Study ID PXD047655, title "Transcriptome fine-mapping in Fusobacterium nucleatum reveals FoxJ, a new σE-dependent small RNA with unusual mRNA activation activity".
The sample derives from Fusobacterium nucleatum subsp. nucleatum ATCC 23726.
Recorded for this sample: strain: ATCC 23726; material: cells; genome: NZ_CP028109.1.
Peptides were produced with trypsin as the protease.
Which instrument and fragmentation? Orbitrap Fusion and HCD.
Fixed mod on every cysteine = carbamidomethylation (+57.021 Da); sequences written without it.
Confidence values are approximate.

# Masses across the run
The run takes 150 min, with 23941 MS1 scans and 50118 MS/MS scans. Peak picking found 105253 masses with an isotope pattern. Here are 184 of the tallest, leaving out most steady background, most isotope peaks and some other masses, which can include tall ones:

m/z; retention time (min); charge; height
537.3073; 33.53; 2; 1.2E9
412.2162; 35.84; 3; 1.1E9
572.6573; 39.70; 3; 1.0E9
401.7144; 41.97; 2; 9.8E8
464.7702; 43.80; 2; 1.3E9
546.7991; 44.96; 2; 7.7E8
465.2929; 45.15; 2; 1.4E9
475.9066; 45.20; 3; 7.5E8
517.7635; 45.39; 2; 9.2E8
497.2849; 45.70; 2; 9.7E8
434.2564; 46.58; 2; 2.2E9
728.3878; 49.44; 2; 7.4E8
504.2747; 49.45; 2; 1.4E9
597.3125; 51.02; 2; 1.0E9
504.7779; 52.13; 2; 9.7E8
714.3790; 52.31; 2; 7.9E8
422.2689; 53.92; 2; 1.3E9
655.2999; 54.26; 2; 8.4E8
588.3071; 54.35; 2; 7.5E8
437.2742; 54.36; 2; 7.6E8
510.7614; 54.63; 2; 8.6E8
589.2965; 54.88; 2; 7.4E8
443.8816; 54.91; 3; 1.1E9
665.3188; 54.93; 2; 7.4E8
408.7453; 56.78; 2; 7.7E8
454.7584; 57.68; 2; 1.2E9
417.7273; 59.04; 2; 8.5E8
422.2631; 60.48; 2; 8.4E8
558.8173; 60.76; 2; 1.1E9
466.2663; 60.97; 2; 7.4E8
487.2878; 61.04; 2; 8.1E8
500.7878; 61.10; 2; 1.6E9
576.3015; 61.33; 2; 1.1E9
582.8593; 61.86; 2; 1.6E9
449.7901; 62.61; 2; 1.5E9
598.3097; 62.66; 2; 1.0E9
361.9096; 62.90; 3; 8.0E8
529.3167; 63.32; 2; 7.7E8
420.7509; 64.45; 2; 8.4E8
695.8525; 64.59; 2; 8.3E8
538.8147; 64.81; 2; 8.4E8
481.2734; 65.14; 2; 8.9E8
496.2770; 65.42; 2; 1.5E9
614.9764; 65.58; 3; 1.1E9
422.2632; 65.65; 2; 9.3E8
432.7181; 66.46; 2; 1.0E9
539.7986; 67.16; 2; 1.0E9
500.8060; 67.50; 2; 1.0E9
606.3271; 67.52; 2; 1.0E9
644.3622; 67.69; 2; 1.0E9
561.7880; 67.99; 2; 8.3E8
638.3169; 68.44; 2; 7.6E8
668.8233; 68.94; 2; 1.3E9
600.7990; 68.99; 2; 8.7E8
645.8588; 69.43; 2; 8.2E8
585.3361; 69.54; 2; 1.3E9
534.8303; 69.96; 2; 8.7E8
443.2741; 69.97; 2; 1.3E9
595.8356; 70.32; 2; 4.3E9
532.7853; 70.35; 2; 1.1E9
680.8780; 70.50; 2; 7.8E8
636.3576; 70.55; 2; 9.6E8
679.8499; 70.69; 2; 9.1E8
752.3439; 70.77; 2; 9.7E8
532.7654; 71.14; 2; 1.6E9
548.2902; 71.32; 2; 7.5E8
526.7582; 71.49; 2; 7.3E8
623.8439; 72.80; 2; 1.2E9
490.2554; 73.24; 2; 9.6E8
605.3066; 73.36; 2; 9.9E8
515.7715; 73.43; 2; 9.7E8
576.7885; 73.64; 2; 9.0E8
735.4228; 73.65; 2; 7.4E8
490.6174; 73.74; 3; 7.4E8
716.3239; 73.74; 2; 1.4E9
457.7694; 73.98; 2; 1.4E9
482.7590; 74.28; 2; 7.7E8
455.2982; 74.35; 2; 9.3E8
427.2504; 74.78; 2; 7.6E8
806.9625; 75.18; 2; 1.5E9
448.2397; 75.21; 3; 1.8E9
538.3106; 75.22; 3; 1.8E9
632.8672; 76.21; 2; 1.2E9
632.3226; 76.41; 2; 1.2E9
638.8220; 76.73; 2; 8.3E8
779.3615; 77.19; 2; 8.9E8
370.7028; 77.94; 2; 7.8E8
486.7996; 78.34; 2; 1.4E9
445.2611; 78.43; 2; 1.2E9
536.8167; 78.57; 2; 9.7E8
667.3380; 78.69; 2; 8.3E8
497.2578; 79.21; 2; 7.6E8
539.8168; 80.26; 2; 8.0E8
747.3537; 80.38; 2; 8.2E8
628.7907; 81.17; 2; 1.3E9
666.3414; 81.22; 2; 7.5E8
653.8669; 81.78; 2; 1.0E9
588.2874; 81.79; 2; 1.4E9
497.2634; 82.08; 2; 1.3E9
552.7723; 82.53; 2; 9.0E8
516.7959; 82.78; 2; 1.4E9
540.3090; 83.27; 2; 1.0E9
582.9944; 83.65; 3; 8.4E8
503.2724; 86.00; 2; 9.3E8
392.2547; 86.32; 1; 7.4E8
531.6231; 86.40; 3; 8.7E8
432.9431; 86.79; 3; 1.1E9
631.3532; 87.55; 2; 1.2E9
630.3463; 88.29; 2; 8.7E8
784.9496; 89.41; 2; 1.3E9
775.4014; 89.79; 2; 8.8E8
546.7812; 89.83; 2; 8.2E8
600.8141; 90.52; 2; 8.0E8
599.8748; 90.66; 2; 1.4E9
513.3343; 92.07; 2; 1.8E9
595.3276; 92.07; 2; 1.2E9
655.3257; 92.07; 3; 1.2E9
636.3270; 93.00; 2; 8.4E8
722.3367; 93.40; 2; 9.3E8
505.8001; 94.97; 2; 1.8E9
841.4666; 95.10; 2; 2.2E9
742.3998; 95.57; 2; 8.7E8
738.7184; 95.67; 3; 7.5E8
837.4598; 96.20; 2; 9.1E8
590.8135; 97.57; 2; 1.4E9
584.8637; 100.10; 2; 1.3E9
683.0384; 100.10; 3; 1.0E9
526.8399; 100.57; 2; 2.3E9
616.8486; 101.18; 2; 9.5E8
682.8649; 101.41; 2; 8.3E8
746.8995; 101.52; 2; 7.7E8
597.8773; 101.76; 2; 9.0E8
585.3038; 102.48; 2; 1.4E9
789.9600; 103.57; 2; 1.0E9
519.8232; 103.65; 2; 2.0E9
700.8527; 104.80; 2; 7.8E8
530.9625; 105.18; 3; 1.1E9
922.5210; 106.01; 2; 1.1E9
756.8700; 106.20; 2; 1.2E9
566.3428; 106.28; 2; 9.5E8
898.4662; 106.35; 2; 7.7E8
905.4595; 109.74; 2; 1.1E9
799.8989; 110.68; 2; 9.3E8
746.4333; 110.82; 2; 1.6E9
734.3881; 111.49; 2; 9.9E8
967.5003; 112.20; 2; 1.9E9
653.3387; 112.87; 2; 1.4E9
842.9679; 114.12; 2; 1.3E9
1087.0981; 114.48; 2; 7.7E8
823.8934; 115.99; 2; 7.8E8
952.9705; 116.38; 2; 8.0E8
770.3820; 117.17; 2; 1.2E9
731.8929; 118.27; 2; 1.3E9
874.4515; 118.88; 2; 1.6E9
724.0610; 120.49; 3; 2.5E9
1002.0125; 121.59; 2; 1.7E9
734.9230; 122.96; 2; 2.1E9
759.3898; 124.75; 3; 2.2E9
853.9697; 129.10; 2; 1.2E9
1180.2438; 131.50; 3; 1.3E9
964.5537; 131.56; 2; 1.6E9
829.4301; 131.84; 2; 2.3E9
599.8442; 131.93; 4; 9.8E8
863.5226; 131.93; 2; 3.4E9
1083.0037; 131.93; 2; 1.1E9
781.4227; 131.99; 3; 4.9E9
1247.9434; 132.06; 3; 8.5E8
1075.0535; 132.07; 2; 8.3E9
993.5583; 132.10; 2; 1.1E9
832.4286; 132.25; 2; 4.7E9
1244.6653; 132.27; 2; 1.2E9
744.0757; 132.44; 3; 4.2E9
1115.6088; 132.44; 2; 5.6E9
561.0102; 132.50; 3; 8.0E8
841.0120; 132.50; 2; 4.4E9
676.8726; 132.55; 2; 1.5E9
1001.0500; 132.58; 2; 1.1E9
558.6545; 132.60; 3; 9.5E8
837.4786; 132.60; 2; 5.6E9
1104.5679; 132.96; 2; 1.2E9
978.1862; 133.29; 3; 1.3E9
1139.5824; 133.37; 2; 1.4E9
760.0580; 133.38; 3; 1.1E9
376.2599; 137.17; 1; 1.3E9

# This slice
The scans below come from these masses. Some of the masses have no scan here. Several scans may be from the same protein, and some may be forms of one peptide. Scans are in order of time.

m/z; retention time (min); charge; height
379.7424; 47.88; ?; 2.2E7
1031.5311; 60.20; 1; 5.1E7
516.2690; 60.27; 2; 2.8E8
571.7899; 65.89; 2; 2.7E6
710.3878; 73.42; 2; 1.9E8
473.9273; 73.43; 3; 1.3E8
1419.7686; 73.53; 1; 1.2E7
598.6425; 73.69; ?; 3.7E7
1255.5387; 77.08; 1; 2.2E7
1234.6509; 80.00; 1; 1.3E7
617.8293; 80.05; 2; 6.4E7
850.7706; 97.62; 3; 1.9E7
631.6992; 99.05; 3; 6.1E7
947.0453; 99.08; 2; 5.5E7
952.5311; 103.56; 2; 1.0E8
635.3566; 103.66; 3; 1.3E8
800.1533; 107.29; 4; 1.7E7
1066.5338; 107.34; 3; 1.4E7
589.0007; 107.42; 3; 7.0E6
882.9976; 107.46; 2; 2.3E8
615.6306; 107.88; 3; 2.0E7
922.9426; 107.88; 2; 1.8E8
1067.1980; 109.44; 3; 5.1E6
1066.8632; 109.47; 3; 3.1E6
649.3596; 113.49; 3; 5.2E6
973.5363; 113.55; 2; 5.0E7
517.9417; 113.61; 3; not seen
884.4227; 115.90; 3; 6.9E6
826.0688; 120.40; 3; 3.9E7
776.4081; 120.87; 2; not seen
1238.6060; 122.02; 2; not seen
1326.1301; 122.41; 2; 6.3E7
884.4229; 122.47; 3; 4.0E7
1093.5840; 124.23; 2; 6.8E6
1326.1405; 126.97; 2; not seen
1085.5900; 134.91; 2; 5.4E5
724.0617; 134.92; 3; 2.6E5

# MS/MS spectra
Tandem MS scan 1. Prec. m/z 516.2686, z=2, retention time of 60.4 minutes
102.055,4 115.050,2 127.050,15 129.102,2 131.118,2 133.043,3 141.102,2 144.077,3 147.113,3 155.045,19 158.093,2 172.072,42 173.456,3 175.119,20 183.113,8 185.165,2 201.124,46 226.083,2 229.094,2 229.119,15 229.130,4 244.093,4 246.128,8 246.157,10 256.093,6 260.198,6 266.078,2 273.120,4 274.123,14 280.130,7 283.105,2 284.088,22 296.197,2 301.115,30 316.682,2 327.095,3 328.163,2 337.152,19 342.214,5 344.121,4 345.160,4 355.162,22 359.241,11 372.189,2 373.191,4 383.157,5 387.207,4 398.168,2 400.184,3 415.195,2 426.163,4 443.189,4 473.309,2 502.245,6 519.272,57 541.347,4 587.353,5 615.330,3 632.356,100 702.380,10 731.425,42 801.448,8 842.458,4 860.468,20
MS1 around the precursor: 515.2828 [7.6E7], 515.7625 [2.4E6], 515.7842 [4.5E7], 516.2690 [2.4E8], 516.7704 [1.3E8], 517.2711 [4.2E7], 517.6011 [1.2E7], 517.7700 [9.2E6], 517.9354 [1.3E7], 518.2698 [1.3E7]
Peak identities: 175.119 [y1], 246.157 [y2], 359.241 [y3], 519.272 [y4], 632.356 [y5], 316.682 [y5^2+], 731.425 [y6], 860.468 [y7], 172.072 [b2], 301.115 [b3], 400.184 [b4], 158.093 [y1-NH3], 229.130 [y2-NH3], 342.214 [y3-NH3], 502.245 [y4-NH3], 615.330 [y5-NH3], 842.458 [y7-H2O], 155.045 [b2-NH3], 283.105 [b3-H2O], 284.088 [b3-NH3], 383.157 [b4-NH3], 144.077 [a2], 273.120 [a3], 372.189 [a4], 226.083 [int(NE-H2O)], 244.093 [int(NE)], 246.128 [int(IC-CO)], 274.123 [int(IC)], 345.160 [int(CIA)], 373.191 [int(VIC)], 387.207 [int(ICI)], 102.055 [immonium E], 133.043 [immonium C(cam)]
Match: GNEVICIAR (confidence 99%)
Probable co-eluting peptide: DLVDNGGVIK (2+), giving 147.113 [y1], 229.119 [b2], 260.198 [y2], 473.309 [y5], 587.353 [y6], 702.380 [y7], 801.448 [y8]

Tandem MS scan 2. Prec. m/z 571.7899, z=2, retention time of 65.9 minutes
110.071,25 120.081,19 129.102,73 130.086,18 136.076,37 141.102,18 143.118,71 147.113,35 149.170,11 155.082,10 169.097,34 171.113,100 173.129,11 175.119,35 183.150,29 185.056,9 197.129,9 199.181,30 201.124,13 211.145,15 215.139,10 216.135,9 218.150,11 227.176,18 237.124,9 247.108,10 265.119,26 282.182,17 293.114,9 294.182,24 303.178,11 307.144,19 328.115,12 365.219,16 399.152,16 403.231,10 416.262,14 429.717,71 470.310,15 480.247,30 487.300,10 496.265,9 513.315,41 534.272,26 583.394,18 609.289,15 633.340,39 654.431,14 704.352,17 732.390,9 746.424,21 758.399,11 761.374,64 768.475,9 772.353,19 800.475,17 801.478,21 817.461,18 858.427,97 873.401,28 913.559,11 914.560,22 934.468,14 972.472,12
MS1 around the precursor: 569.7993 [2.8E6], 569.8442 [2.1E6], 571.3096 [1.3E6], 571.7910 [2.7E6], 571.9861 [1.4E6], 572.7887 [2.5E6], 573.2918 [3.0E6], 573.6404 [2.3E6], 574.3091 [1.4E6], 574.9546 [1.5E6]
Peak identities: 147.113 [y1], 218.150 [y2], 365.219 [y3], 480.247 [y4], 609.289 [y5], 772.353 [y6], 873.401 [y7], 972.472 [y8], 171.113 [b2], 129.102 [y1-H2O], 130.086 [y1-NH3], 201.124 [y2-NH3], 143.118 [a2], 120.081 [immonium F], 136.076 [immonium Y]
Match: VAVTYEN[Deamidated]FAK (confidence 99%)

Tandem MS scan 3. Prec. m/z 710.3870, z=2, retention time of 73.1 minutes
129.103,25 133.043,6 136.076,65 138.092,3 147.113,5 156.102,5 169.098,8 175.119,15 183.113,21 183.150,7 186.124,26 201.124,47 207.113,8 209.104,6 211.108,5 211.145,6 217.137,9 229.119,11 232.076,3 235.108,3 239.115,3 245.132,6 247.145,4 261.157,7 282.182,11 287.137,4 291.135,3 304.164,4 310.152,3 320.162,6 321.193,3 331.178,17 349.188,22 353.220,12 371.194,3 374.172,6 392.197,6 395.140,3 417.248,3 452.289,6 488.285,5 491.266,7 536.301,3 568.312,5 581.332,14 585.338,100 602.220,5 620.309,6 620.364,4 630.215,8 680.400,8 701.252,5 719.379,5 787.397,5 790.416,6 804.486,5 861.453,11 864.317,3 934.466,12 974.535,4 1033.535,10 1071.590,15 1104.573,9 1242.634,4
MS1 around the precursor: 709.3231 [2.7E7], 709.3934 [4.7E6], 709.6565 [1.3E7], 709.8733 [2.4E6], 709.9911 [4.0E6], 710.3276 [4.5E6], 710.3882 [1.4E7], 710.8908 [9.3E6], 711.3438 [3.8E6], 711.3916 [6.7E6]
Peak identities: 147.113 [y1], 261.157 [y2], 392.197 [y3], 491.266 [y4], 620.309 [y5], 719.379 [y6], 790.416 [y7], 861.453 [y8], 974.535 [y9], 1071.590 [y10], 536.301 [y10^2+], 186.124 [b2], 349.188 [b3], 129.103 [y1-H2O], 169.098 [b2-NH3], 331.178 [b3-H2O], 321.193 [a3], 282.182 [int(PLA)], 353.220 [int(PLAA)], 371.194 [int(AAVE)], 452.289 [int(PLAAV)], 581.332 [int(PLAAVE)], 136.076 [immonium Y]
Match: GKYPLAAVEVMNK (confidence 99%)
Probable co-eluting peptide: EVYACCTHAVFSDPAIER (3+), giving 175.119 [y1], 229.119 [b2], 304.164 [y2], 417.248 [y3], 488.285 [y4], 585.338 [y5], 787.397 [y7], 934.466 [y8], 1033.535 [y9], 1104.573 [y10]

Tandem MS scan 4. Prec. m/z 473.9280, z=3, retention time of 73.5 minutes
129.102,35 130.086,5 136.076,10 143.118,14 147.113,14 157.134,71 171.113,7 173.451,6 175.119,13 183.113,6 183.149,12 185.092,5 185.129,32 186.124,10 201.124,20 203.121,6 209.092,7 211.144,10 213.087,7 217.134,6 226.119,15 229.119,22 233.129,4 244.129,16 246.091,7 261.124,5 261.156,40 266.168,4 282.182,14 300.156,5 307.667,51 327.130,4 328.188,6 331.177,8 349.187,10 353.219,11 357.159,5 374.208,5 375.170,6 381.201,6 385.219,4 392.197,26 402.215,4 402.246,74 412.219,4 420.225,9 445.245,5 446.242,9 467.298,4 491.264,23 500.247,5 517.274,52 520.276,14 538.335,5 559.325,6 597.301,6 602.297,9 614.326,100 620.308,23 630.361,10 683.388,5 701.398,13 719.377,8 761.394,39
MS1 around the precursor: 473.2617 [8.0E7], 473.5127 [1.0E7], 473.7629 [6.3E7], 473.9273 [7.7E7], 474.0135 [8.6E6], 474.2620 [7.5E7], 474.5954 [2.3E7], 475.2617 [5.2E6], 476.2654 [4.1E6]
The same neutral mass as scan 3, at another charge and at about the same time. Shared peaks include that scan's b2, b3, y1, y2, y3, y4, y5 and y6.
Peak identities: 147.113 [y1], 261.156 [y2], 392.197 [y3], 491.264 [y4], 620.308 [y5], 719.377 [y6], 412.219 [y11^3+], 186.124 [b2], 349.187 [b3], 446.242 [b4], 559.325 [b5], 630.361 [b6], 701.398 [b7], 129.102 [y1-H2O], 130.086 [y1-NH3], 244.129 [y2-NH3], 375.170 [y3-NH3], 602.297 [y5-H2O], 331.177 [b3-H2O], 683.388 [b7-H2O], 282.182 [int(PLA)], 300.156 [int(AVE)], 328.188 [int(VEV)], 353.219 [int(PLAA)], 374.208 [int(YPL)], 445.245 [int(YPLA)], 136.076 [immonium Y]
Match: GKYPLAAVEVMNK (confidence 99%)

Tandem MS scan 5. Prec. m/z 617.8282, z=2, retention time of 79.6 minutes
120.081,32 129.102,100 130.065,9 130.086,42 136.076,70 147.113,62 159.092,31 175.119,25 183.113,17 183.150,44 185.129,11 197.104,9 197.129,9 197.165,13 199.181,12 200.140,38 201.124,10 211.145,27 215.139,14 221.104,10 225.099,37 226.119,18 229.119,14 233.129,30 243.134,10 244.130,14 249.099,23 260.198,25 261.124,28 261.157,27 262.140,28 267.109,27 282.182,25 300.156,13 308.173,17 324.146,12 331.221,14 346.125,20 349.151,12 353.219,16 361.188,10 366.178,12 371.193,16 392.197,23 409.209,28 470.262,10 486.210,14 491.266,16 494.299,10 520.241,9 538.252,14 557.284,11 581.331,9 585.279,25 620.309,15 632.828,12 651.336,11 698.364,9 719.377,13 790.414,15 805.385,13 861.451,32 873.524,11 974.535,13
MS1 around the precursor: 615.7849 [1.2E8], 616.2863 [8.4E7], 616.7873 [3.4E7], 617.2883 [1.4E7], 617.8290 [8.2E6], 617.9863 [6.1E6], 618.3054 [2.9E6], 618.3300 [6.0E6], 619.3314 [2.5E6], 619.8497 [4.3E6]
Relative to scan 3, the neutral mass is about 185.12 Da lighter. Recurring here: scan 3's y2, y3, y4, y5, y6, y7, y8 and y9.
Peak identities: 147.113 [y1], 261.157 [y2], 392.197 [y3], 491.266 [y4], 620.309 [y5], 719.377 [y6], 790.414 [y7], 861.451 [y8], 974.535 [y9], 261.124 [b2], 129.102 [y1-H2O], 130.086 [y1-NH3], 244.130 [y2-NH3], 233.129 [a2], 282.182 [int(PLA)], 300.156 [int(AVE)], 353.219 [int(PLAA)], 371.193 [int(AAVE)], 581.331 [int(PLAAVE)], 136.076 [immonium Y]
Match: YPLAAVEVMNK (confidence 99%)
Probable co-eluting peptide: HSFNVLEFDK (2+), giving 225.099 [b2], 262.140 [y2], 409.209 [y3], 486.210 [b4], 538.252 [y4], 585.279 [b5], 651.336 [y5], 698.364 [b6]

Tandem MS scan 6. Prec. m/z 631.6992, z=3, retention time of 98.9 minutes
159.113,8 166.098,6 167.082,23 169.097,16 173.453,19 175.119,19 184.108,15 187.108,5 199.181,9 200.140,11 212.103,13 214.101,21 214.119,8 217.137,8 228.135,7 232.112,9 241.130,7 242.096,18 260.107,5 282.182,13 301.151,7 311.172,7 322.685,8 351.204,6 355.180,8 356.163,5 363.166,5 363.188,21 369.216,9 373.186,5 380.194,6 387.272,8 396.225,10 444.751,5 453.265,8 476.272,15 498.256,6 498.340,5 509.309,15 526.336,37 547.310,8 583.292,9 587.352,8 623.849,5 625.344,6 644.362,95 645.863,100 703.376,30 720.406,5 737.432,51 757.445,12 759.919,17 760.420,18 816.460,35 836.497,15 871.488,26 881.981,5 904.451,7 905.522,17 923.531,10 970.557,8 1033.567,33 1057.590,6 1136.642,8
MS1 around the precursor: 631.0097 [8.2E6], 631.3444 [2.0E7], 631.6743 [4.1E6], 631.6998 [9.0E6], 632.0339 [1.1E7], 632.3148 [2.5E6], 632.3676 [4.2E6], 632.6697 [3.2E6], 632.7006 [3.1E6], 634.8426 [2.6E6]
Peak identities: 363.188 [y3], 476.272 [y4], 547.310 [y5], 644.362 [y6], 322.685 [y6^2+], 757.445 [y7], 871.488 [y8], 970.557 [y9], 1057.590 [y10], 526.336 [b5], 737.432 [b7], 369.216 [b7^2+], 836.497 [b8], 923.531 [b9], 1136.642 [b11], 169.097 [b2-NH3], 282.182 [b3-NH3], 396.225 [b4-NH3], 509.309 [b5-NH3], 720.406 [b7-NH3], 905.522 [b9-H2O], 453.265 [b9-H2O^2+], 498.340 [a5], 159.113 [int(VS-CO)], 184.108 [int(PN-CO)], 187.108 [int(VS)], 200.140 [int(IN-CO)], 212.103 [int(PN)], 214.119 [int(NV)], 228.135 [int(IN)], 301.151 [int(NVS)], 311.172 [int(PNV)], 498.256 [int(PALSE)]
Match: KGINLPNVSVNLPALSEK (confidence 99%)

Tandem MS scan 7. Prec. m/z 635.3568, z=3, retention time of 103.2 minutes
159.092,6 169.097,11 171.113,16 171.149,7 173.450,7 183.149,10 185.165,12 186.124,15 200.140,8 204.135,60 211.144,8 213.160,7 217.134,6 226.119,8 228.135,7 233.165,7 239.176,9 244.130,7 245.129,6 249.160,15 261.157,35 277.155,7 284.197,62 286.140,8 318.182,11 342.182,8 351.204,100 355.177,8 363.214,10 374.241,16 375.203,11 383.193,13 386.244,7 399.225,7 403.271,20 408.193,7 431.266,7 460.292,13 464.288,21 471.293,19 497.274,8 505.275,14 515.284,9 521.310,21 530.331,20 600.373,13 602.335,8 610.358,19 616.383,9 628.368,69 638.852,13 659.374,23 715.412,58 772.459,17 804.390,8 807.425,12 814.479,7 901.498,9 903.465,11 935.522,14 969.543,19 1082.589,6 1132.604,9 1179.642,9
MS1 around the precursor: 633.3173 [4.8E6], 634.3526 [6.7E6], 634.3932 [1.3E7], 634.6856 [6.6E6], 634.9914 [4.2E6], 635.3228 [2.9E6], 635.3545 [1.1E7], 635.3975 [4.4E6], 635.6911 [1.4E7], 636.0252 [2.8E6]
Peak identities: 261.157 [y2], 374.241 [y3], 530.331 [y5], 659.374 [y6], 772.459 [y7], 935.522 [y8], 1082.589 [y9], 1179.642 [y10], 638.852 [y11^2+], 515.284 [b5], 628.368 [b6], 363.214 [b7^2+], 969.543 [b9], 1132.604 [b10], 244.130 [y2-NH3], 211.144 [b2-NH3], 497.274 [b5-H2O], 610.358 [b6-H2O], 600.373 [a6], 286.140 [int(VDA)], 342.182 [int(PPF)], 399.225 [int(IEGV)], 408.193 [int(PFY)]
Match: KVDATIPPFYIEGVINK (confidence 99%)

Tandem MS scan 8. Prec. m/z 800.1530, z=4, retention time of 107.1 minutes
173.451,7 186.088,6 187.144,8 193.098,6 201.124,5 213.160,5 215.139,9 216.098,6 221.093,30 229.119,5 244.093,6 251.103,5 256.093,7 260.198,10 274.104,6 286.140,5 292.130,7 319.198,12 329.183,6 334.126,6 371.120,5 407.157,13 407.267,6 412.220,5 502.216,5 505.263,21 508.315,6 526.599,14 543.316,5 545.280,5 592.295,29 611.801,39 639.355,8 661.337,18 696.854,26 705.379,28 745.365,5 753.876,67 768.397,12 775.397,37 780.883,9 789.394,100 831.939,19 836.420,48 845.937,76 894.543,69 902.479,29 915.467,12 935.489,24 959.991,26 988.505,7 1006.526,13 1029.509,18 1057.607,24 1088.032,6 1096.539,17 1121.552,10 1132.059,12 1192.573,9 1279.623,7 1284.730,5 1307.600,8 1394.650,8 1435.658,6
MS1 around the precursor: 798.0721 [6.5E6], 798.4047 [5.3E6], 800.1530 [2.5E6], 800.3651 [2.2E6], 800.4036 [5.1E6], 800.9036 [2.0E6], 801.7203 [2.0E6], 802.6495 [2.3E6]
Peak identities: 319.198 [y3], 505.263 [y5], 592.295 [y6], 705.379 [y7], 836.420 [y8], 935.489 [y9], 1006.526 [y10], 1121.552 [y11], 1279.623 [y13], 1394.650 [y14], 611.801 [b11^2+], 661.337 [b12^2+], 696.854 [b13^2+], 753.876 [b14^2+], 789.394 [b15^2+], 526.599 [b15^3+], 845.937 [b16^2+], 902.479 [b17^2+], 959.991 [b18^2+], 988.505 [b19^2+], 1096.539 [b21^2+], 1132.059 [b22^2+], 201.124 [y2-NH3], 545.280 [b10-H2O^2+], 745.365 [b14-NH3^2+], 780.883 [b15-NH3^2+], 1088.032 [b21-NH3^2+], 186.088 [int(AN)], 229.119 [int(LD)], 256.093 [int(DGT-H2O)], 274.104 [int(DGT)], 286.140 [int(DVA)]
Match: NPRPTRAEANDVANAILDGTDAVMLSGETAK (confidence 50%); NPRPTRAEANDVANAIIDGTDAVMLSGETAK (confidence 50%)
These differ only by I and L, which have the same mass.
Probable co-eluting peptide: YGADYNFEMTFLK (2+), giving 221.093 [b2], 260.198 [y2], 292.130 [b3], 407.157 [b4], 407.267 [y3], 508.315 [y4], 639.355 [y5], 768.397 [y6], 915.467 [y7], 1029.509 [y8], 1192.573 [y9], 1307.600 [y10], 1435.658 [y12]

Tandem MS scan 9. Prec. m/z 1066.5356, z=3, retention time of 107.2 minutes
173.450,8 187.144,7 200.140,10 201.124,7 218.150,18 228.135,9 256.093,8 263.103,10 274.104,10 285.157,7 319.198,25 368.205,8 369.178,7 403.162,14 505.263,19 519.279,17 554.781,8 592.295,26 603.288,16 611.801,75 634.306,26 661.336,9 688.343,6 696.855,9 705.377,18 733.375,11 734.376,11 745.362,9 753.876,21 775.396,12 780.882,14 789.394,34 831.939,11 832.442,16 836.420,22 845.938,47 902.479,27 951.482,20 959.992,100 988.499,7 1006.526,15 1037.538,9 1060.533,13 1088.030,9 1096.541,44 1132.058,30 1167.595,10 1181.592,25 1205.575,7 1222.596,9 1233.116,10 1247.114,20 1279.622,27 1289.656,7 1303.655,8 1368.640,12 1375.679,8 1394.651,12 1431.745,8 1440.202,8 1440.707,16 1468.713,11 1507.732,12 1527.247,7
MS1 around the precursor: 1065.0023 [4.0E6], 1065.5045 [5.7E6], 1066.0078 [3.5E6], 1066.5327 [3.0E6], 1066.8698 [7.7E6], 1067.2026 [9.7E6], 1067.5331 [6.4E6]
Peak identities: 218.150 [y2], 319.198 [y3], 505.263 [y5], 592.295 [y6], 705.377 [y7], 836.420 [y8], 1006.526 [y10], 1279.622 [y13], 1394.651 [y14], 1507.732 [y15], 368.205 [b3], 1222.596 [b11], 611.801 [b11^2+], 661.336 [b12^2+], 696.855 [b13^2+], 753.876 [b14^2+], 789.394 [b15^2+], 845.938 [b16^2+], 902.479 [b17^2+], 959.992 [b18^2+], 988.499 [b19^2+], 1096.541 [b21^2+], 1132.058 [b22^2+], 1181.592 [b23^2+], 1247.114 [b24^2+], 1303.655 [b25^2+], 1375.679 [b27^2+], 1440.202 [b28^2+], 200.140 [y2-H2O], 201.124 [y2-NH3], 1205.575 [b11-NH3], 603.288 [b11-NH3^2+], 745.362 [b14-NH3^2+], 780.882 [b15-NH3^2+], 951.482 [b18-NH3^2+], 1088.030 [b21-NH3^2+], 1060.533 [parent-H2O^3+], 256.093 [int(DGT-H2O)], 274.104 [int(DGT)], 285.157 [int(VAN)], 1440.707 [b28^2+ 13C]
Match: NPRPTRAEANDVANAILDGTDAVMLSGETAK (confidence 50%); NPRPTRAEANDVANAIIDGTDAVMLSGETAK (confidence 50%)
These differ only by I and L, which have the same mass.

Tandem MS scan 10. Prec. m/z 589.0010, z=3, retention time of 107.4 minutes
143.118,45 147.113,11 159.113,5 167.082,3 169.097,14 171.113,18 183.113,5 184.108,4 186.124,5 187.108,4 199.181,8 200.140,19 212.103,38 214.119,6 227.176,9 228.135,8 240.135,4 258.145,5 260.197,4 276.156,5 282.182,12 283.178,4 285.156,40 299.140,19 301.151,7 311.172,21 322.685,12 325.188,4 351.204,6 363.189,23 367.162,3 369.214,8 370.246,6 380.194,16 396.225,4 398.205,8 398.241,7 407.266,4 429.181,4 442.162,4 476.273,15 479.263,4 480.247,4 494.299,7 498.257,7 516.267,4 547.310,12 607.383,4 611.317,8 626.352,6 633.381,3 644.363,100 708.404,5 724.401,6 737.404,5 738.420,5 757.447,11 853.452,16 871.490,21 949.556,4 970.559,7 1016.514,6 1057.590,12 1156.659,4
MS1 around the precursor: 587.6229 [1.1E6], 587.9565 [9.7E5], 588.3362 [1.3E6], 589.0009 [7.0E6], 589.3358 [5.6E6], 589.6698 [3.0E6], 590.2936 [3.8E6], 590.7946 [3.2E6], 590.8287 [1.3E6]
Relative to scan 6, this peptide measures about 128.09 Da lighter. The peaks in common include scan 6's y4, y5, y6, y6^2+, y7, y8, y9 and y10. Moved by the same mass: that scan's b5 to 398.241 (b4 here), b8 to 708.404 (b7 here).
Peak identities: 147.113 [y1], 276.156 [y2], 363.189 [y3], 476.273 [y4], 547.310 [y5], 644.363 [y6], 322.685 [y6^2+], 757.447 [y7], 871.490 [y8], 970.559 [y9], 1057.590 [y10], 1156.659 [y11], 171.113 [b2], 285.156 [b3], 398.241 [b4], 708.404 [b7], 258.145 [y2-H2O], 626.352 [y6-H2O], 143.118 [a2], 370.246 [a4], 159.113 [int(VS-CO)], 169.097 [int(PA)], 184.108 [int(PN-CO)], 186.124 [int(NV-CO)], 187.108 [int(VS)], 200.140 [int(IN-CO)], 212.103 [int(PN)], 214.119 [int(NV)], 228.135 [int(IN)], 282.182 [int(LPA)], 301.151 [int(NVS)], 311.172 [int(PNV)], 325.188 [int(NLP)], 369.214 [int(PALS)], 396.225 [int(NLPA)], 398.205 [int(PNVS)], 498.257 [int(PALSE)], 611.317 [int(PNVSVN)]
Match: GINLPNVSVNLPALSEK (confidence 99%)

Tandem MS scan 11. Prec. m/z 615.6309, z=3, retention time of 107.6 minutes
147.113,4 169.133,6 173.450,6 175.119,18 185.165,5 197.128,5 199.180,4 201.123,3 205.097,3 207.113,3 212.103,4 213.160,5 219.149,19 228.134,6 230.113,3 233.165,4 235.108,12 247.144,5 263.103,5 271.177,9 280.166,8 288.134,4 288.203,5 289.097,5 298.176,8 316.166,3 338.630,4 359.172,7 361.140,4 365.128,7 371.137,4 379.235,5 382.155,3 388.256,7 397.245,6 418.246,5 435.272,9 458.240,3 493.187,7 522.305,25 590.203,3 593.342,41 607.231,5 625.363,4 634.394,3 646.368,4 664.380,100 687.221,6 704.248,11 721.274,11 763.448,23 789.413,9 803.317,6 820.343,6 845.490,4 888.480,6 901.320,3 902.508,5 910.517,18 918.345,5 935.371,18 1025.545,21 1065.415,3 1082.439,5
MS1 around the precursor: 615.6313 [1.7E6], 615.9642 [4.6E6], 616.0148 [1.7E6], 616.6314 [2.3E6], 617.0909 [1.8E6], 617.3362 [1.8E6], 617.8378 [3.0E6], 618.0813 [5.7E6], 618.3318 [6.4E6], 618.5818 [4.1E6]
Peak identities: 175.119 [y1], 288.203 [y2], 435.272 [y3], 522.305 [y4], 593.342 [y5], 664.380 [y6], 763.448 [y7], 910.517 [y8], 1025.545 [y9], 205.097 [b2], 365.128 [b3], 493.187 [b4], 607.231 [b5], 721.274 [b6], 820.343 [b7], 935.371 [b8], 1082.439 [b9], 271.177 [y2-NH3], 418.246 [y3-NH3], 646.368 [y6-H2O], 590.203 [b5-NH3], 704.248 [b6-NH3], 803.317 [b7-NH3], 918.345 [b8-NH3], 1065.415 [b9-NH3], 207.113 [int(SF-CO)], 212.103 [int(AAS-H2O)], 219.149 [int(FV-CO)], 230.113 [int(AAS)], 235.108 [int(SF)], 247.144 [int(FV)], 263.103 [int(DF)], 289.097 [int(CQ)]
Match: FGCQNNVDFVAASFIR (confidence 99%)

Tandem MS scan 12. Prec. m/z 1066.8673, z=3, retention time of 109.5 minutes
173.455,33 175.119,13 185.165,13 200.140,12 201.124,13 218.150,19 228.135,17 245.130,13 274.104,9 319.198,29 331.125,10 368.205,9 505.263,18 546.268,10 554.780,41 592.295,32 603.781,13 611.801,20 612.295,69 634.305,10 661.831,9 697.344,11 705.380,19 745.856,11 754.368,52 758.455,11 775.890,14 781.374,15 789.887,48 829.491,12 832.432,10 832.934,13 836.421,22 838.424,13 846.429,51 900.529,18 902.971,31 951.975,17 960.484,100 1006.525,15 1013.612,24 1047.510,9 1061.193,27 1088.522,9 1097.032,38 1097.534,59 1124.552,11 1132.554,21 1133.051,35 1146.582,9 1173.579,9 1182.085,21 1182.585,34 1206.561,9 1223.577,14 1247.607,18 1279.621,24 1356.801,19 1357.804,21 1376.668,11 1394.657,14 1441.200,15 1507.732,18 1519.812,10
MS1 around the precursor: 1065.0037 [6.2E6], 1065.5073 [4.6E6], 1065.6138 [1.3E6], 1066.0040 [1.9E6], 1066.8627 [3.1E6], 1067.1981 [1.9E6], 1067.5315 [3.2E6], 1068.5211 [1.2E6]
Peak identities: 218.150 [y2], 319.198 [y3], 505.263 [y5], 592.295 [y6], 705.380 [y7], 836.421 [y8], 1006.525 [y10], 611.801 [y12^2+], 1279.621 [y13], 1394.657 [y14], 368.205 [b3], 554.780 [b10^2+], 1223.577 [b11], 612.295 [b11^2+], 661.831 [b12^2+], 697.344 [b13^2+], 1507.732 [b14], 754.368 [b14^2+], 789.887 [b15^2+], 846.429 [b16^2+], 902.971 [b17^2+], 960.484 [b18^2+], 1097.032 [b21^2+], 1132.554 [b22^2+], 1182.085 [b23^2+], 1247.607 [b24^2+], 200.140 [y2-H2O], 201.124 [y2-NH3], 546.268 [b10-NH3^2+], 1206.561 [b11-NH3], 603.781 [b11-NH3^2+], 1376.668 [b13-NH3], 745.856 [b14-NH3^2+], 781.374 [b15-NH3^2+], 951.975 [b18-NH3^2+], 1088.522 [b21-NH3^2+], 1173.579 [b23-NH3^2+], 1061.193 [parent-NH3^3+], 274.104 [int(DGT)], 1097.534 [b21^2+ 13C], 1133.051 [b22^2+ 13C], 1182.585 [b23^2+ 13C]
Match: NPRPTRAEAN[Deamidated]DVANAILDGTDAVMLSGETAK (confidence 45%); NPRPTRAEAN[Deamidated]DVANAIIDGTDAVMLSGETAK (confidence 45%)
These differ only by I and L, which have the same mass.

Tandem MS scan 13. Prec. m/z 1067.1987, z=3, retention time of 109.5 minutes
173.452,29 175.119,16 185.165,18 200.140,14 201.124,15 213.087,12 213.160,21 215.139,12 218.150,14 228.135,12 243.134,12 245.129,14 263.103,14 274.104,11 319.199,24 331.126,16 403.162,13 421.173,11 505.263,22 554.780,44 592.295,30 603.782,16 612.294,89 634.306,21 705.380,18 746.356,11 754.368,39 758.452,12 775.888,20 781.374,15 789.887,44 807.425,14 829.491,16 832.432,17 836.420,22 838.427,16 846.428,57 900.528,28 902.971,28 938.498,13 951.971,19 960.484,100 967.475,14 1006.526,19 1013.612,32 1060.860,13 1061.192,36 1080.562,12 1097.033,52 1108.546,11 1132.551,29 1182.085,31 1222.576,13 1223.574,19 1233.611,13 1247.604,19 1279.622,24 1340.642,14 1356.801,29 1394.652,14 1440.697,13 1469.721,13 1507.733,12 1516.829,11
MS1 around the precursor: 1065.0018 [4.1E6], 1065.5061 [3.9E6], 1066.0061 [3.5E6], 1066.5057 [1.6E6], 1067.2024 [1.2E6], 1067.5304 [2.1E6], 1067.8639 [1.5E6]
Peak identities: 218.150 [y2], 319.199 [y3], 505.263 [y5], 592.295 [y6], 705.380 [y7], 836.420 [y8], 1006.526 [y10], 1279.622 [y13], 1394.652 [y14], 1108.546 [b10], 554.780 [b10^2+], 1223.574 [b11], 612.294 [b11^2+], 1507.733 [b14], 754.368 [b14^2+], 789.887 [b15^2+], 846.428 [b16^2+], 902.971 [b17^2+], 960.484 [b18^2+], 1097.033 [b21^2+], 1132.551 [b22^2+], 1182.085 [b23^2+], 1247.604 [b24^2+], 1440.697 [b28^2+], 200.140 [y2-H2O], 201.124 [y2-NH3], 603.782 [b11-NH3^2+], 781.374 [b15-NH3^2+], 951.971 [b18-NH3^2+], 1080.562 [a10], 1060.860 [parent-H2O^3+], 1061.192 [parent-NH3^3+], 274.104 [int(DGT)]
Match: NPRPTRAEAN[Deamidated]DVANAILDGTDAVMLSGETAK isolated at M+1 (confidence 65%); N[Deamidated]PRPTRAEANDVANAILDGTDAVMLSGETAK isolated at M+1 (confidence 25%)

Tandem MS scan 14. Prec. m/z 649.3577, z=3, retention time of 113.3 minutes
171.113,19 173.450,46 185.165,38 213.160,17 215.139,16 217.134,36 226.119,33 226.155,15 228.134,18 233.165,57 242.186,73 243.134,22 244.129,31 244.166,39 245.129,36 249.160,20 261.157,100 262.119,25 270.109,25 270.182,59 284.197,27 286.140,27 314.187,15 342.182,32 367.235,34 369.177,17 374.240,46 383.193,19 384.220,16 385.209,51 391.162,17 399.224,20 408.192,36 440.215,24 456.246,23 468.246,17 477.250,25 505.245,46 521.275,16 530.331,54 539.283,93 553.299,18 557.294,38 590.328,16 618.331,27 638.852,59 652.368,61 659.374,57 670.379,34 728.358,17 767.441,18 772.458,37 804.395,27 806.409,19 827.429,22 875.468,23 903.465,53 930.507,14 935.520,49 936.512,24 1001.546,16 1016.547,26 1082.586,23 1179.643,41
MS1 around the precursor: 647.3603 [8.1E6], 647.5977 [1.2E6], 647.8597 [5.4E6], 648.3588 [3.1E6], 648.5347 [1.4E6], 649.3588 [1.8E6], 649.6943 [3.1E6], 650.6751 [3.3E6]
Relative to scan 7, this peptide measures about 42.00 Da heavier. The peaks in common include scan 7's y3, y5, y6, y7, y8, y9, y10 and y11^2+. Moved by the same mass, divided by the ion's charge: that scan's b5 to 557.294, b6 to 670.379, b7^2+ to 384.220.
Peak identities: 261.157 [y2], 374.240 [y3], 530.331 [y5], 659.374 [y6], 772.458 [y7], 935.520 [y8], 1082.586 [y9], 1179.643 [y10], 590.328 [y10^2+], 638.852 [y11^2+], 171.113 [b1], 270.182 [b2], 385.209 [b3], 456.246 [b4], 557.294 [b5], 670.379 [b6], 384.220 [b7^2+], 244.129 [y2-NH3], 539.283 [b5-H2O], 652.368 [b6-H2O], 242.186 [a2], 185.165 [int(VI-CO)], 213.160 [int(VI)], 215.139 [int(TI)], 217.134 [int(PF-CO)], 228.134 [int(IN)], 243.134 [int(IE)], 245.129 [int(PF)], 286.140 [int(VDA)], 342.182 [int(PPF)], 399.224 [int(IEGV)], 408.192 [int(PFY)], 505.245 [int(PPFY)], 521.275 [int(PFYI)], 618.331 [int(PPFYI)]
Match: [Acetyl]-KVDATIPPFYIEGVINK (confidence 85%); something else (confidence 15%)

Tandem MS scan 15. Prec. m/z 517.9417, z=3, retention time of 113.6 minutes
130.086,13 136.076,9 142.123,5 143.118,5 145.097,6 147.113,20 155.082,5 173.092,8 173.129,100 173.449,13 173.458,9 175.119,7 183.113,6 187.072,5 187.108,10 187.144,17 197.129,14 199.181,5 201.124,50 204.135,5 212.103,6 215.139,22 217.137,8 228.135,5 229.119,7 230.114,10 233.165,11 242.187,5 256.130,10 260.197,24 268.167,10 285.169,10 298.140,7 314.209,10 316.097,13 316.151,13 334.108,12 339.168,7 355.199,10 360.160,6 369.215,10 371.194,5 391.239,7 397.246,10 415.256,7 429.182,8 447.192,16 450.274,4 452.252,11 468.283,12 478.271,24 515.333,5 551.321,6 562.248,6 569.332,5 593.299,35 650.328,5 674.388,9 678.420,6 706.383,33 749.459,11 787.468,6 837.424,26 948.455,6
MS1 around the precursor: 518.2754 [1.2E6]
Peak identities: 147.113 [y1], 260.197 [y2], 391.239 [y3], 478.271 [y4], 593.299 [y5], 706.383 [y6], 837.424 [y7], 201.124 [b2], 314.209 [b3], 415.256 [b4], 130.086 [y1-NH3], 242.187 [y2-H2O], 948.455 [y8-NH3], 183.113 [b2-H2O], 397.246 [b4-H2O], 468.283 [b5-H2O], 569.332 [b6-H2O], 173.129 [a2], 145.097 [int(TA-CO)], 155.082 [int(TA-H2O)], 173.092 [int(TA)], 187.144 [int(IT-CO)], 197.129 [int(IT-H2O)], 212.103 [int(TQ-H2O)], 215.139 [int(IT)], 229.119 [int(LD)], 230.114 [int(TQ)], 298.140 [int(LDS-H2O)], 316.097 [int(DSM-H2O)], 316.151 [int(LDS)], 334.108 [int(DSM)], 360.160 [int(MLD)], 447.192 [int(MLDS)]
Match: TVITATQMLDSMIK (confidence 99%)

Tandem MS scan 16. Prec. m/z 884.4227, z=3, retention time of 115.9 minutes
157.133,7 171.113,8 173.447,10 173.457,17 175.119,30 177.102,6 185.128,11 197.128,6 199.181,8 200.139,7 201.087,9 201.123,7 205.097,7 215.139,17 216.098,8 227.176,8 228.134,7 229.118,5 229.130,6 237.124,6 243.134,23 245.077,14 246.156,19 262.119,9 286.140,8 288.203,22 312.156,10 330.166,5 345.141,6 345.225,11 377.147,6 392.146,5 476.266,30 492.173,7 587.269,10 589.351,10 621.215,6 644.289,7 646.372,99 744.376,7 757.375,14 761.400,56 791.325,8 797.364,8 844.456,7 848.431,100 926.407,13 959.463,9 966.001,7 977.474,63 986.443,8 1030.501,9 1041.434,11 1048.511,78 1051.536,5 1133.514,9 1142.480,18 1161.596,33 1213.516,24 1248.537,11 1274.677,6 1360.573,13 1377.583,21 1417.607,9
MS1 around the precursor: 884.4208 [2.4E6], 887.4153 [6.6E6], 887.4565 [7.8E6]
Peak identities: 175.119 [y1], 246.156 [y2], 345.225 [y3], 476.266 [y4], 589.351 [y5], 646.372 [y6], 761.400 [y7], 848.431 [y8], 977.474 [y9], 1048.511 [y10], 1161.596 [y11], 1274.677 [y12], 243.134 [b2], 330.166 [b3], 587.269 [b5], 644.289 [b6], 757.375 [b7], 986.443 [b9], 1133.514 [b10], 1248.537 [b11], 1377.583 [b12], 229.130 [y2-NH3], 744.376 [y7-NH3], 959.463 [y9-H2O], 1030.501 [y10-H2O], 312.156 [b3-H2O], 215.139 [a2], 157.133 [int(LA-CO)], 171.113 [int(GL)], 185.128 [int(LA)], 199.181 [int(IL-CO)], 201.087 [int(AE)], 201.123 [int(LD-CO)], 216.098 [int(SQ)], 227.176 [int(IL)], 229.118 [int(LD)], 245.077 [int(DE)], 262.119 [int(NF)], 286.140 [int(GLD)], 345.141 [int(ESQ)], 377.147 [int(DNF)], 392.146 [int(FDE)], 492.173 [int(DNFD)]
Match: IESQEGLDNFDEILAESDGIMVAR (confidence 99%)

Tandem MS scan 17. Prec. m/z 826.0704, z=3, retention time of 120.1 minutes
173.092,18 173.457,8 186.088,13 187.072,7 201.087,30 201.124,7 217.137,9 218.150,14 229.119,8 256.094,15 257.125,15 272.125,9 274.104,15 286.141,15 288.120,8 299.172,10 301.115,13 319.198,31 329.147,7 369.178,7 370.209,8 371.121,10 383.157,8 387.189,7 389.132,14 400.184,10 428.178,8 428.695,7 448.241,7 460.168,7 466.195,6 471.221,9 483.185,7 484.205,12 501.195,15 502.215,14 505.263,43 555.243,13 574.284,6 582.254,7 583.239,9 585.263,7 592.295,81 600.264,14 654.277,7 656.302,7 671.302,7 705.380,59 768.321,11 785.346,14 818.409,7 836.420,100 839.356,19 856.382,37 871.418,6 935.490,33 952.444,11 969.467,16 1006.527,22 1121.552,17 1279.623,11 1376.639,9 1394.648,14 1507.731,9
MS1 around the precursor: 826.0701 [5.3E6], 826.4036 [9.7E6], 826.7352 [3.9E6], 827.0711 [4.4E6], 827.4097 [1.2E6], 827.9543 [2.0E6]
Peak identities: 218.150 [y2], 319.198 [y3], 448.241 [y4], 505.263 [y5], 592.295 [y6], 705.380 [y7], 836.420 [y8], 935.490 [y9], 1006.527 [y10], 1121.552 [y11], 1279.623 [y13], 1394.648 [y14], 1507.731 [y15], 201.087 [b2], 272.125 [b3], 501.195 [b5], 600.264 [b6], 671.302 [b7], 785.346 [b8], 856.382 [b9], 969.467 [b10], 201.124 [y2-NH3], 574.284 [y6-H2O], 818.409 [y8-H2O], 1376.639 [y14-H2O], 483.185 [b5-H2O], 582.254 [b6-H2O], 583.239 [b6-NH3], 654.277 [b7-NH3], 768.321 [b8-NH3], 839.356 [b9-NH3], 952.444 [b10-NH3], 173.092 [a2], 186.088 [int(AN)], 187.072 [int(DA)], 229.119 [int(LD)], 256.094 [int(DGT-H2O)], 257.125 [int(ANA)], 274.104 [int(DGT)], 286.141 [int(DVA)], 288.120 [int(TDA)], 299.172 [int(NAI)], 301.115 [int(AND)], 329.147 [int(NDV)], 370.209 [int(ANAI)], 387.189 [int(LDGT)], 389.132 [int(DGTD)], 400.184 [int(ANDV)]
Match: AEANDVANAILDGTDAVMLSGETAK (confidence 50%); AEANDVANAIIDGTDAVMLSGETAK (confidence 50%)
These differ only by I and L, which have the same mass.

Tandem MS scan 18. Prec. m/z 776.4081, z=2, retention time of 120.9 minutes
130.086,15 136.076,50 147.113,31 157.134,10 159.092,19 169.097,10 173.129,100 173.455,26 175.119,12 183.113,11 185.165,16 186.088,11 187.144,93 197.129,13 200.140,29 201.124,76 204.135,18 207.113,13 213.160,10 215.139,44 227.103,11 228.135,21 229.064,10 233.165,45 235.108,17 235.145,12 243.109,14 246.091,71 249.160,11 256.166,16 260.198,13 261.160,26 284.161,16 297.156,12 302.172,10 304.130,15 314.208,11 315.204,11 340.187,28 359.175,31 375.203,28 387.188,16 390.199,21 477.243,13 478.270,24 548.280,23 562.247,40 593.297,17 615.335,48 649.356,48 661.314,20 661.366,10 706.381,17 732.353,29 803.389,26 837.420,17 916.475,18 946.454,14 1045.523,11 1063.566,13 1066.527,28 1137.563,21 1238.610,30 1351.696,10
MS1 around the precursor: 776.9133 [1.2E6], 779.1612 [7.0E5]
Same neutral mass as scan 15, at another charge, but 7 min later. Recurring here: scan 15's b2, b3, y1, y2, y4, y5, y6 and y7.
Peak identities: 147.113 [y1], 260.198 [y2], 478.270 [y4], 593.297 [y5], 706.381 [y6], 837.420 [y7], 1066.527 [y9], 1137.563 [y10], 1238.610 [y11], 1351.696 [y12], 201.124 [b2], 314.208 [b3], 130.086 [y1-NH3], 183.113 [b2-H2O], 173.129 [a2]
Match: TVITATQMLDSMIK (confidence 99%)

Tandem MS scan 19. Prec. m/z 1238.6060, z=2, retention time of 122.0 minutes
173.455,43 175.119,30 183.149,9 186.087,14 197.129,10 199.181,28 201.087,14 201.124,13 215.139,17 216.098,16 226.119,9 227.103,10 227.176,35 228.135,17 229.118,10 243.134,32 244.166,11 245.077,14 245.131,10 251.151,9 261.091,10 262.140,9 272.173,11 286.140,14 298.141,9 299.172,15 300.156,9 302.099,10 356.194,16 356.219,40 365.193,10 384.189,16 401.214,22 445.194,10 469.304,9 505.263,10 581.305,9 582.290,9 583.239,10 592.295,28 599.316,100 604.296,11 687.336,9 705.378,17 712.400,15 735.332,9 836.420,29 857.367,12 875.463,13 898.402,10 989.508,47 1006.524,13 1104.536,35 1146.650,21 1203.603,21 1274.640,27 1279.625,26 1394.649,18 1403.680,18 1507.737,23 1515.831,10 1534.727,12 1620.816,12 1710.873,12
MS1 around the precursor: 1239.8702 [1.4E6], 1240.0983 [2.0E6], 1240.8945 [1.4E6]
Peak identities: 505.263 [y5], 592.295 [y6], 705.378 [y7], 836.420 [y8], 1006.524 [y10], 1279.625 [y13], 1394.649 [y14], 1507.737 [y15], 1620.816 [y16], 201.087 [b2], 201.124 [y2-NH3], 989.508 [y10-NH3], 1104.536 [y11-NH3], 583.239 [b6-NH3], 286.140 [int(DVA)], 299.172 [int(NAI)], 356.194 [int(VANA)]
Match: AEANDVANAILDGTDAVMLSGETAK (confidence 45%); AEANDVANAIIDGTDAVMLSGETAK (confidence 45%)
These differ only by I and L, which have the same mass.

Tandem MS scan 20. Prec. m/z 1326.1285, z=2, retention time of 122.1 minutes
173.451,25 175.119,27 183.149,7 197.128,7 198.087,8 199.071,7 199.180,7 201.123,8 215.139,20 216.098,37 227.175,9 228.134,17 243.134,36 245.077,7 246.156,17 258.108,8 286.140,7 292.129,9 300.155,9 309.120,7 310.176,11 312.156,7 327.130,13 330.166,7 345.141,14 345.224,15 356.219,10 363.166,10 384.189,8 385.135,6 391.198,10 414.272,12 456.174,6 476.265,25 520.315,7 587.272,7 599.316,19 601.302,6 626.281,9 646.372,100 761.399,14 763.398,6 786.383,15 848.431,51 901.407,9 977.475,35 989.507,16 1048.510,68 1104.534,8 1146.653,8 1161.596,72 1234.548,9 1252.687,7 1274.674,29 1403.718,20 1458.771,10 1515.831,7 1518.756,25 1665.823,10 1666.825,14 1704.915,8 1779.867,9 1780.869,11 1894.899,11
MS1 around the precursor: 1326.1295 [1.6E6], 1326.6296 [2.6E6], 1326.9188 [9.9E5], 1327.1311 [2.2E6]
The same neutral mass as scan 16, in a different charge state, but 6 min later. Shared peaks include scan 16's y4, y6, y7, y8, y9, y10, y11 and y12.
Peak identities: 175.119 [y1], 246.156 [y2], 345.224 [y3], 476.265 [y4], 646.372 [y6], 761.399 [y7], 848.431 [y8], 977.475 [y9], 1048.510 [y10], 1161.596 [y11], 1274.674 [y12], 1403.718 [y13], 1518.756 [y14], 1665.823 [y15], 1779.867 [y16], 1894.899 [y17], 243.134 [b2], 330.166 [b3], 587.272 [b5], 312.156 [b3-H2O], 626.281 [b6-H2O], 215.139 [a2], 198.087 [int(SQ-H2O)], 199.180 [int(IL-CO)], 216.098 [int(SQ)], 227.175 [int(IL)], 245.077 [int(DE)], 258.108 [int(QE)], 286.140 [int(GLD)], 300.155 [int(EGL)], 327.130 [int(ESQ-H2O)], 345.141 [int(ESQ)], 356.219 [int(EIL)], 1666.825 [y15 13C], 1780.869 [y16 13C]
Match: IESQEGLDNFDEILAESDGIMVAR (confidence 99%)

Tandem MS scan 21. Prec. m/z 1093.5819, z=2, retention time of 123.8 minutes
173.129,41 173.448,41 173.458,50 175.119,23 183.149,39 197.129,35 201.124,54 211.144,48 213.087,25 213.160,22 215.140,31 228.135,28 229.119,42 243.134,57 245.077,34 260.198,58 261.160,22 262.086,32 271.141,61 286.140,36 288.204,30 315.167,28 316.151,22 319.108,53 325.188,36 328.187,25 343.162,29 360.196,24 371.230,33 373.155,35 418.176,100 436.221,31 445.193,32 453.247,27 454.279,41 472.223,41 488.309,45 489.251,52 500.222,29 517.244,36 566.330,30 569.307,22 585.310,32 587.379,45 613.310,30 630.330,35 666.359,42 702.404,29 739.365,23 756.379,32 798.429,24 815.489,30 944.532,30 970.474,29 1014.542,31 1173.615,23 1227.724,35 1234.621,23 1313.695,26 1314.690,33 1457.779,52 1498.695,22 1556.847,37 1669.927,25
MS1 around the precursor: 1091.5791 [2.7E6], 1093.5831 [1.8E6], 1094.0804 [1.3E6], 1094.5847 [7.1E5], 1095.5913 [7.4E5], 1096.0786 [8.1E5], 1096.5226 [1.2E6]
Peak identities: 260.198 [y2], 488.309 [y4], 587.379 [y5], 702.404 [y6], 815.489 [y7], 944.532 [y8], 1227.724 [y11], 1457.779 [y13], 1556.847 [y14], 1669.927 [y15], 271.141 [b3], 418.176 [b4], 517.244 [b5], 630.330 [b6], 371.230 [y3-H2O], 453.247 [b5-CH4SO], 500.222 [b5-NH3], 566.330 [b6-CH4SO], 489.251 [a5], 286.140 [int(DGL)], 319.108 [int(GNM[Oxidation])], 328.187 [int(LVD)], 360.196 [int(M[Oxidation]VL)]
Match: VGNM[Oxidation]VLVDDGLLELDVVEIK (confidence 99%)

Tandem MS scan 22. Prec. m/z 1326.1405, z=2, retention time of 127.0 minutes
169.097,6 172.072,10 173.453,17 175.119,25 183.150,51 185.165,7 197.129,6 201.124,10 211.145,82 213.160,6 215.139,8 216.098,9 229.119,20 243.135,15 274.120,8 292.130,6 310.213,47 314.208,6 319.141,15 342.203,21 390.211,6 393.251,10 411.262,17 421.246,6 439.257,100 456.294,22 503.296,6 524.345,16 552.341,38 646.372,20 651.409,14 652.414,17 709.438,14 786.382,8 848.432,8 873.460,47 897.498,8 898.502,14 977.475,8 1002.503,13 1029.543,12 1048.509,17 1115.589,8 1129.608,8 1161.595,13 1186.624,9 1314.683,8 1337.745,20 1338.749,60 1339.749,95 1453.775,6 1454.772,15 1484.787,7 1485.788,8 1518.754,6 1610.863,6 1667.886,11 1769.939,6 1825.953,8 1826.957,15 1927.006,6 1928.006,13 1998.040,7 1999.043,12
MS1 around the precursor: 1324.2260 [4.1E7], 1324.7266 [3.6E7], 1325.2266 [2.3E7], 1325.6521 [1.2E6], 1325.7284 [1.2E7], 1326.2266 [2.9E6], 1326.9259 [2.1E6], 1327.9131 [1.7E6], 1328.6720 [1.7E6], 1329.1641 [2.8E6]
Same neutral mass as scan 16, at another charge, but 11 min later. Recurring here: scan 16's b2, y1, y6, y8, y9, y10 and y11.
Peak identities: 175.119 [y1], 646.372 [y6], 848.432 [y8], 977.475 [y9], 1048.509 [y10], 1161.595 [y11], 1518.754 [y14], 243.135 [b2], 215.139 [a2]
Match: IESQEGLDNFDEILAESDGIMVAR (confidence 80%); IESQEGLNNFDEILEASDGIMVAR isolated at M+1 (confidence 10%)
Another sequence also explains some of the peaks.

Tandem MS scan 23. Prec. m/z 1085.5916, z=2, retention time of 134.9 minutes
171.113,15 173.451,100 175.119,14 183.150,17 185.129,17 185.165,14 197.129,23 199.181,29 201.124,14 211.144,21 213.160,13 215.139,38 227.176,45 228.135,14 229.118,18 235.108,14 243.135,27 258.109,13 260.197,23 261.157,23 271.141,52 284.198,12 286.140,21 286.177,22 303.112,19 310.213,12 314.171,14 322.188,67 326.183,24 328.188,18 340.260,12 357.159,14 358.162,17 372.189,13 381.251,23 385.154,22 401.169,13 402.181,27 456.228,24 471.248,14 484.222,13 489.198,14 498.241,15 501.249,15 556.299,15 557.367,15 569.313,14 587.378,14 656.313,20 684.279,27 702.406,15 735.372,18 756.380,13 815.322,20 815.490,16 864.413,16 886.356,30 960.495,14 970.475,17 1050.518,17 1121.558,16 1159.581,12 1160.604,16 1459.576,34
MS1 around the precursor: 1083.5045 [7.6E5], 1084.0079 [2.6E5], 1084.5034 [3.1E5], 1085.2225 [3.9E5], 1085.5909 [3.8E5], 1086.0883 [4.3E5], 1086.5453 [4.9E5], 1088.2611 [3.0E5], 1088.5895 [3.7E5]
Relative to scan 21, this peptide measures about 15.98 Da lighter. The peaks in common include scan 21's b3, y2, y5, y6 and y7.
Peak identities: 260.197 [y2], 587.378 [y5], 702.406 [y6], 815.490 [y7], 271.141 [b3], 402.181 [b4], 501.249 [b5], 385.154 [b4-NH3], 484.222 [b5-NH3]
Match: VGNMVLVDDGLLELDVVEIK (confidence 90%)

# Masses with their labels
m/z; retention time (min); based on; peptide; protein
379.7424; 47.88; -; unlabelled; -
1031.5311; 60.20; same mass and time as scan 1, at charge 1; GNEVICIAR; pyk
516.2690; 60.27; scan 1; GNEVICIAR; pyk
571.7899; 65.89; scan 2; VAVTYEN[Deamidated]FAK; pyk
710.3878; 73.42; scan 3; GKYPLAAVEVMNK; pyk
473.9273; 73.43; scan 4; GKYPLAAVEVMNK; pyk
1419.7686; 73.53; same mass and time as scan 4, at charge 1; GKYPLAAVEVMNK; pyk
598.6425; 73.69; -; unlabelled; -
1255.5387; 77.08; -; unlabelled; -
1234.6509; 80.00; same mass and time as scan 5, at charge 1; YPLAAVEVMNK; pyk
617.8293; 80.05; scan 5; YPLAAVEVMNK; pyk
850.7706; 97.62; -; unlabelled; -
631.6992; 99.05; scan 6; KGINLPNVSVNLPALSEK; pyk
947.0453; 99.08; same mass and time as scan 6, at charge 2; KGINLPNVSVNLPALSEK; pyk
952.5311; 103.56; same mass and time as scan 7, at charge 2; KVDATIPPFYIEGVINK; pyk
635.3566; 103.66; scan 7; KVDATIPPFYIEGVINK; pyk
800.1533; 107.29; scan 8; NPRPTRAEANDVANAILDGTDAVMLSGETAK (I or L uncertain); pyk
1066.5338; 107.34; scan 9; NPRPTRAEANDVANAILDGTDAVMLSGETAK (I or L uncertain); pyk
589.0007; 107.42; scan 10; GINLPNVSVNLPALSEK; pyk
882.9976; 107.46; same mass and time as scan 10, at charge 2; GINLPNVSVNLPALSEK; pyk
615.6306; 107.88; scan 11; FGCQNNVDFVAASFIR; pyk
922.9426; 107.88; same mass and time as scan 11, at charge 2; FGCQNNVDFVAASFIR; pyk
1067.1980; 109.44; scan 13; NPRPTRAEAN[Deamidated]DVANAILDGTDAVMLSGETAK isolated at M+1 (uncertain); pyk
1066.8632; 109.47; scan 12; NPRPTRAEAN[Deamidated]DVANAILDGTDAVMLSGETAK (I or L uncertain); pyk
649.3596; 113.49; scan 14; [Acetyl]-KVDATIPPFYIEGVINK; pyk
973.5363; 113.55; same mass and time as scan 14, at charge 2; [Acetyl]-KVDATIPPFYIEGVINK; pyk
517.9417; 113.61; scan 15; TVITATQMLDSMIK; pyk
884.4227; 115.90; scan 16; IESQEGLDNFDEILAESDGIMVAR; pyk
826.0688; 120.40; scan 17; AEANDVANAILDGTDAVMLSGETAK (I or L uncertain); pyk
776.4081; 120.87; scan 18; TVITATQMLDSMIK; pyk
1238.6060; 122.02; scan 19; AEANDVANAILDGTDAVMLSGETAK (I or L uncertain); pyk
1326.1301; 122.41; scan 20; IESQEGLDNFDEILAESDGIMVAR; pyk
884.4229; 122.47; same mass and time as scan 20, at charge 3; IESQEGLDNFDEILAESDGIMVAR; pyk
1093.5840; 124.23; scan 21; VGNM[Oxidation]VLVDDGLLELDVVEIK; pyk
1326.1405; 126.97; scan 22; IESQEGLDNFDEILAESDGIMVAR (uncertain); pyk, if the peptide is right
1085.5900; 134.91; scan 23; VGNMVLVDDGLLELDVVEIK; pyk
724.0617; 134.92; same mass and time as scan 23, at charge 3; VGNMVLVDDGLLELDVVEIK; pyk

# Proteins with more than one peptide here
- Scans 1, 2, 3, 4, 5, 6, 7, 8, 9, 10, 11, 12, 13, 14, 15, 16, 17, 18, 19, 20, 21 and 23: 13 peptides of Pyruvate kinase (pyk, D5RFQ4). These scans cover residues 109-118, 122-150, 159-176, 183-198, 224-247, 276-333 and 337-353 of its 475 residues. Scan 22 may belong here too.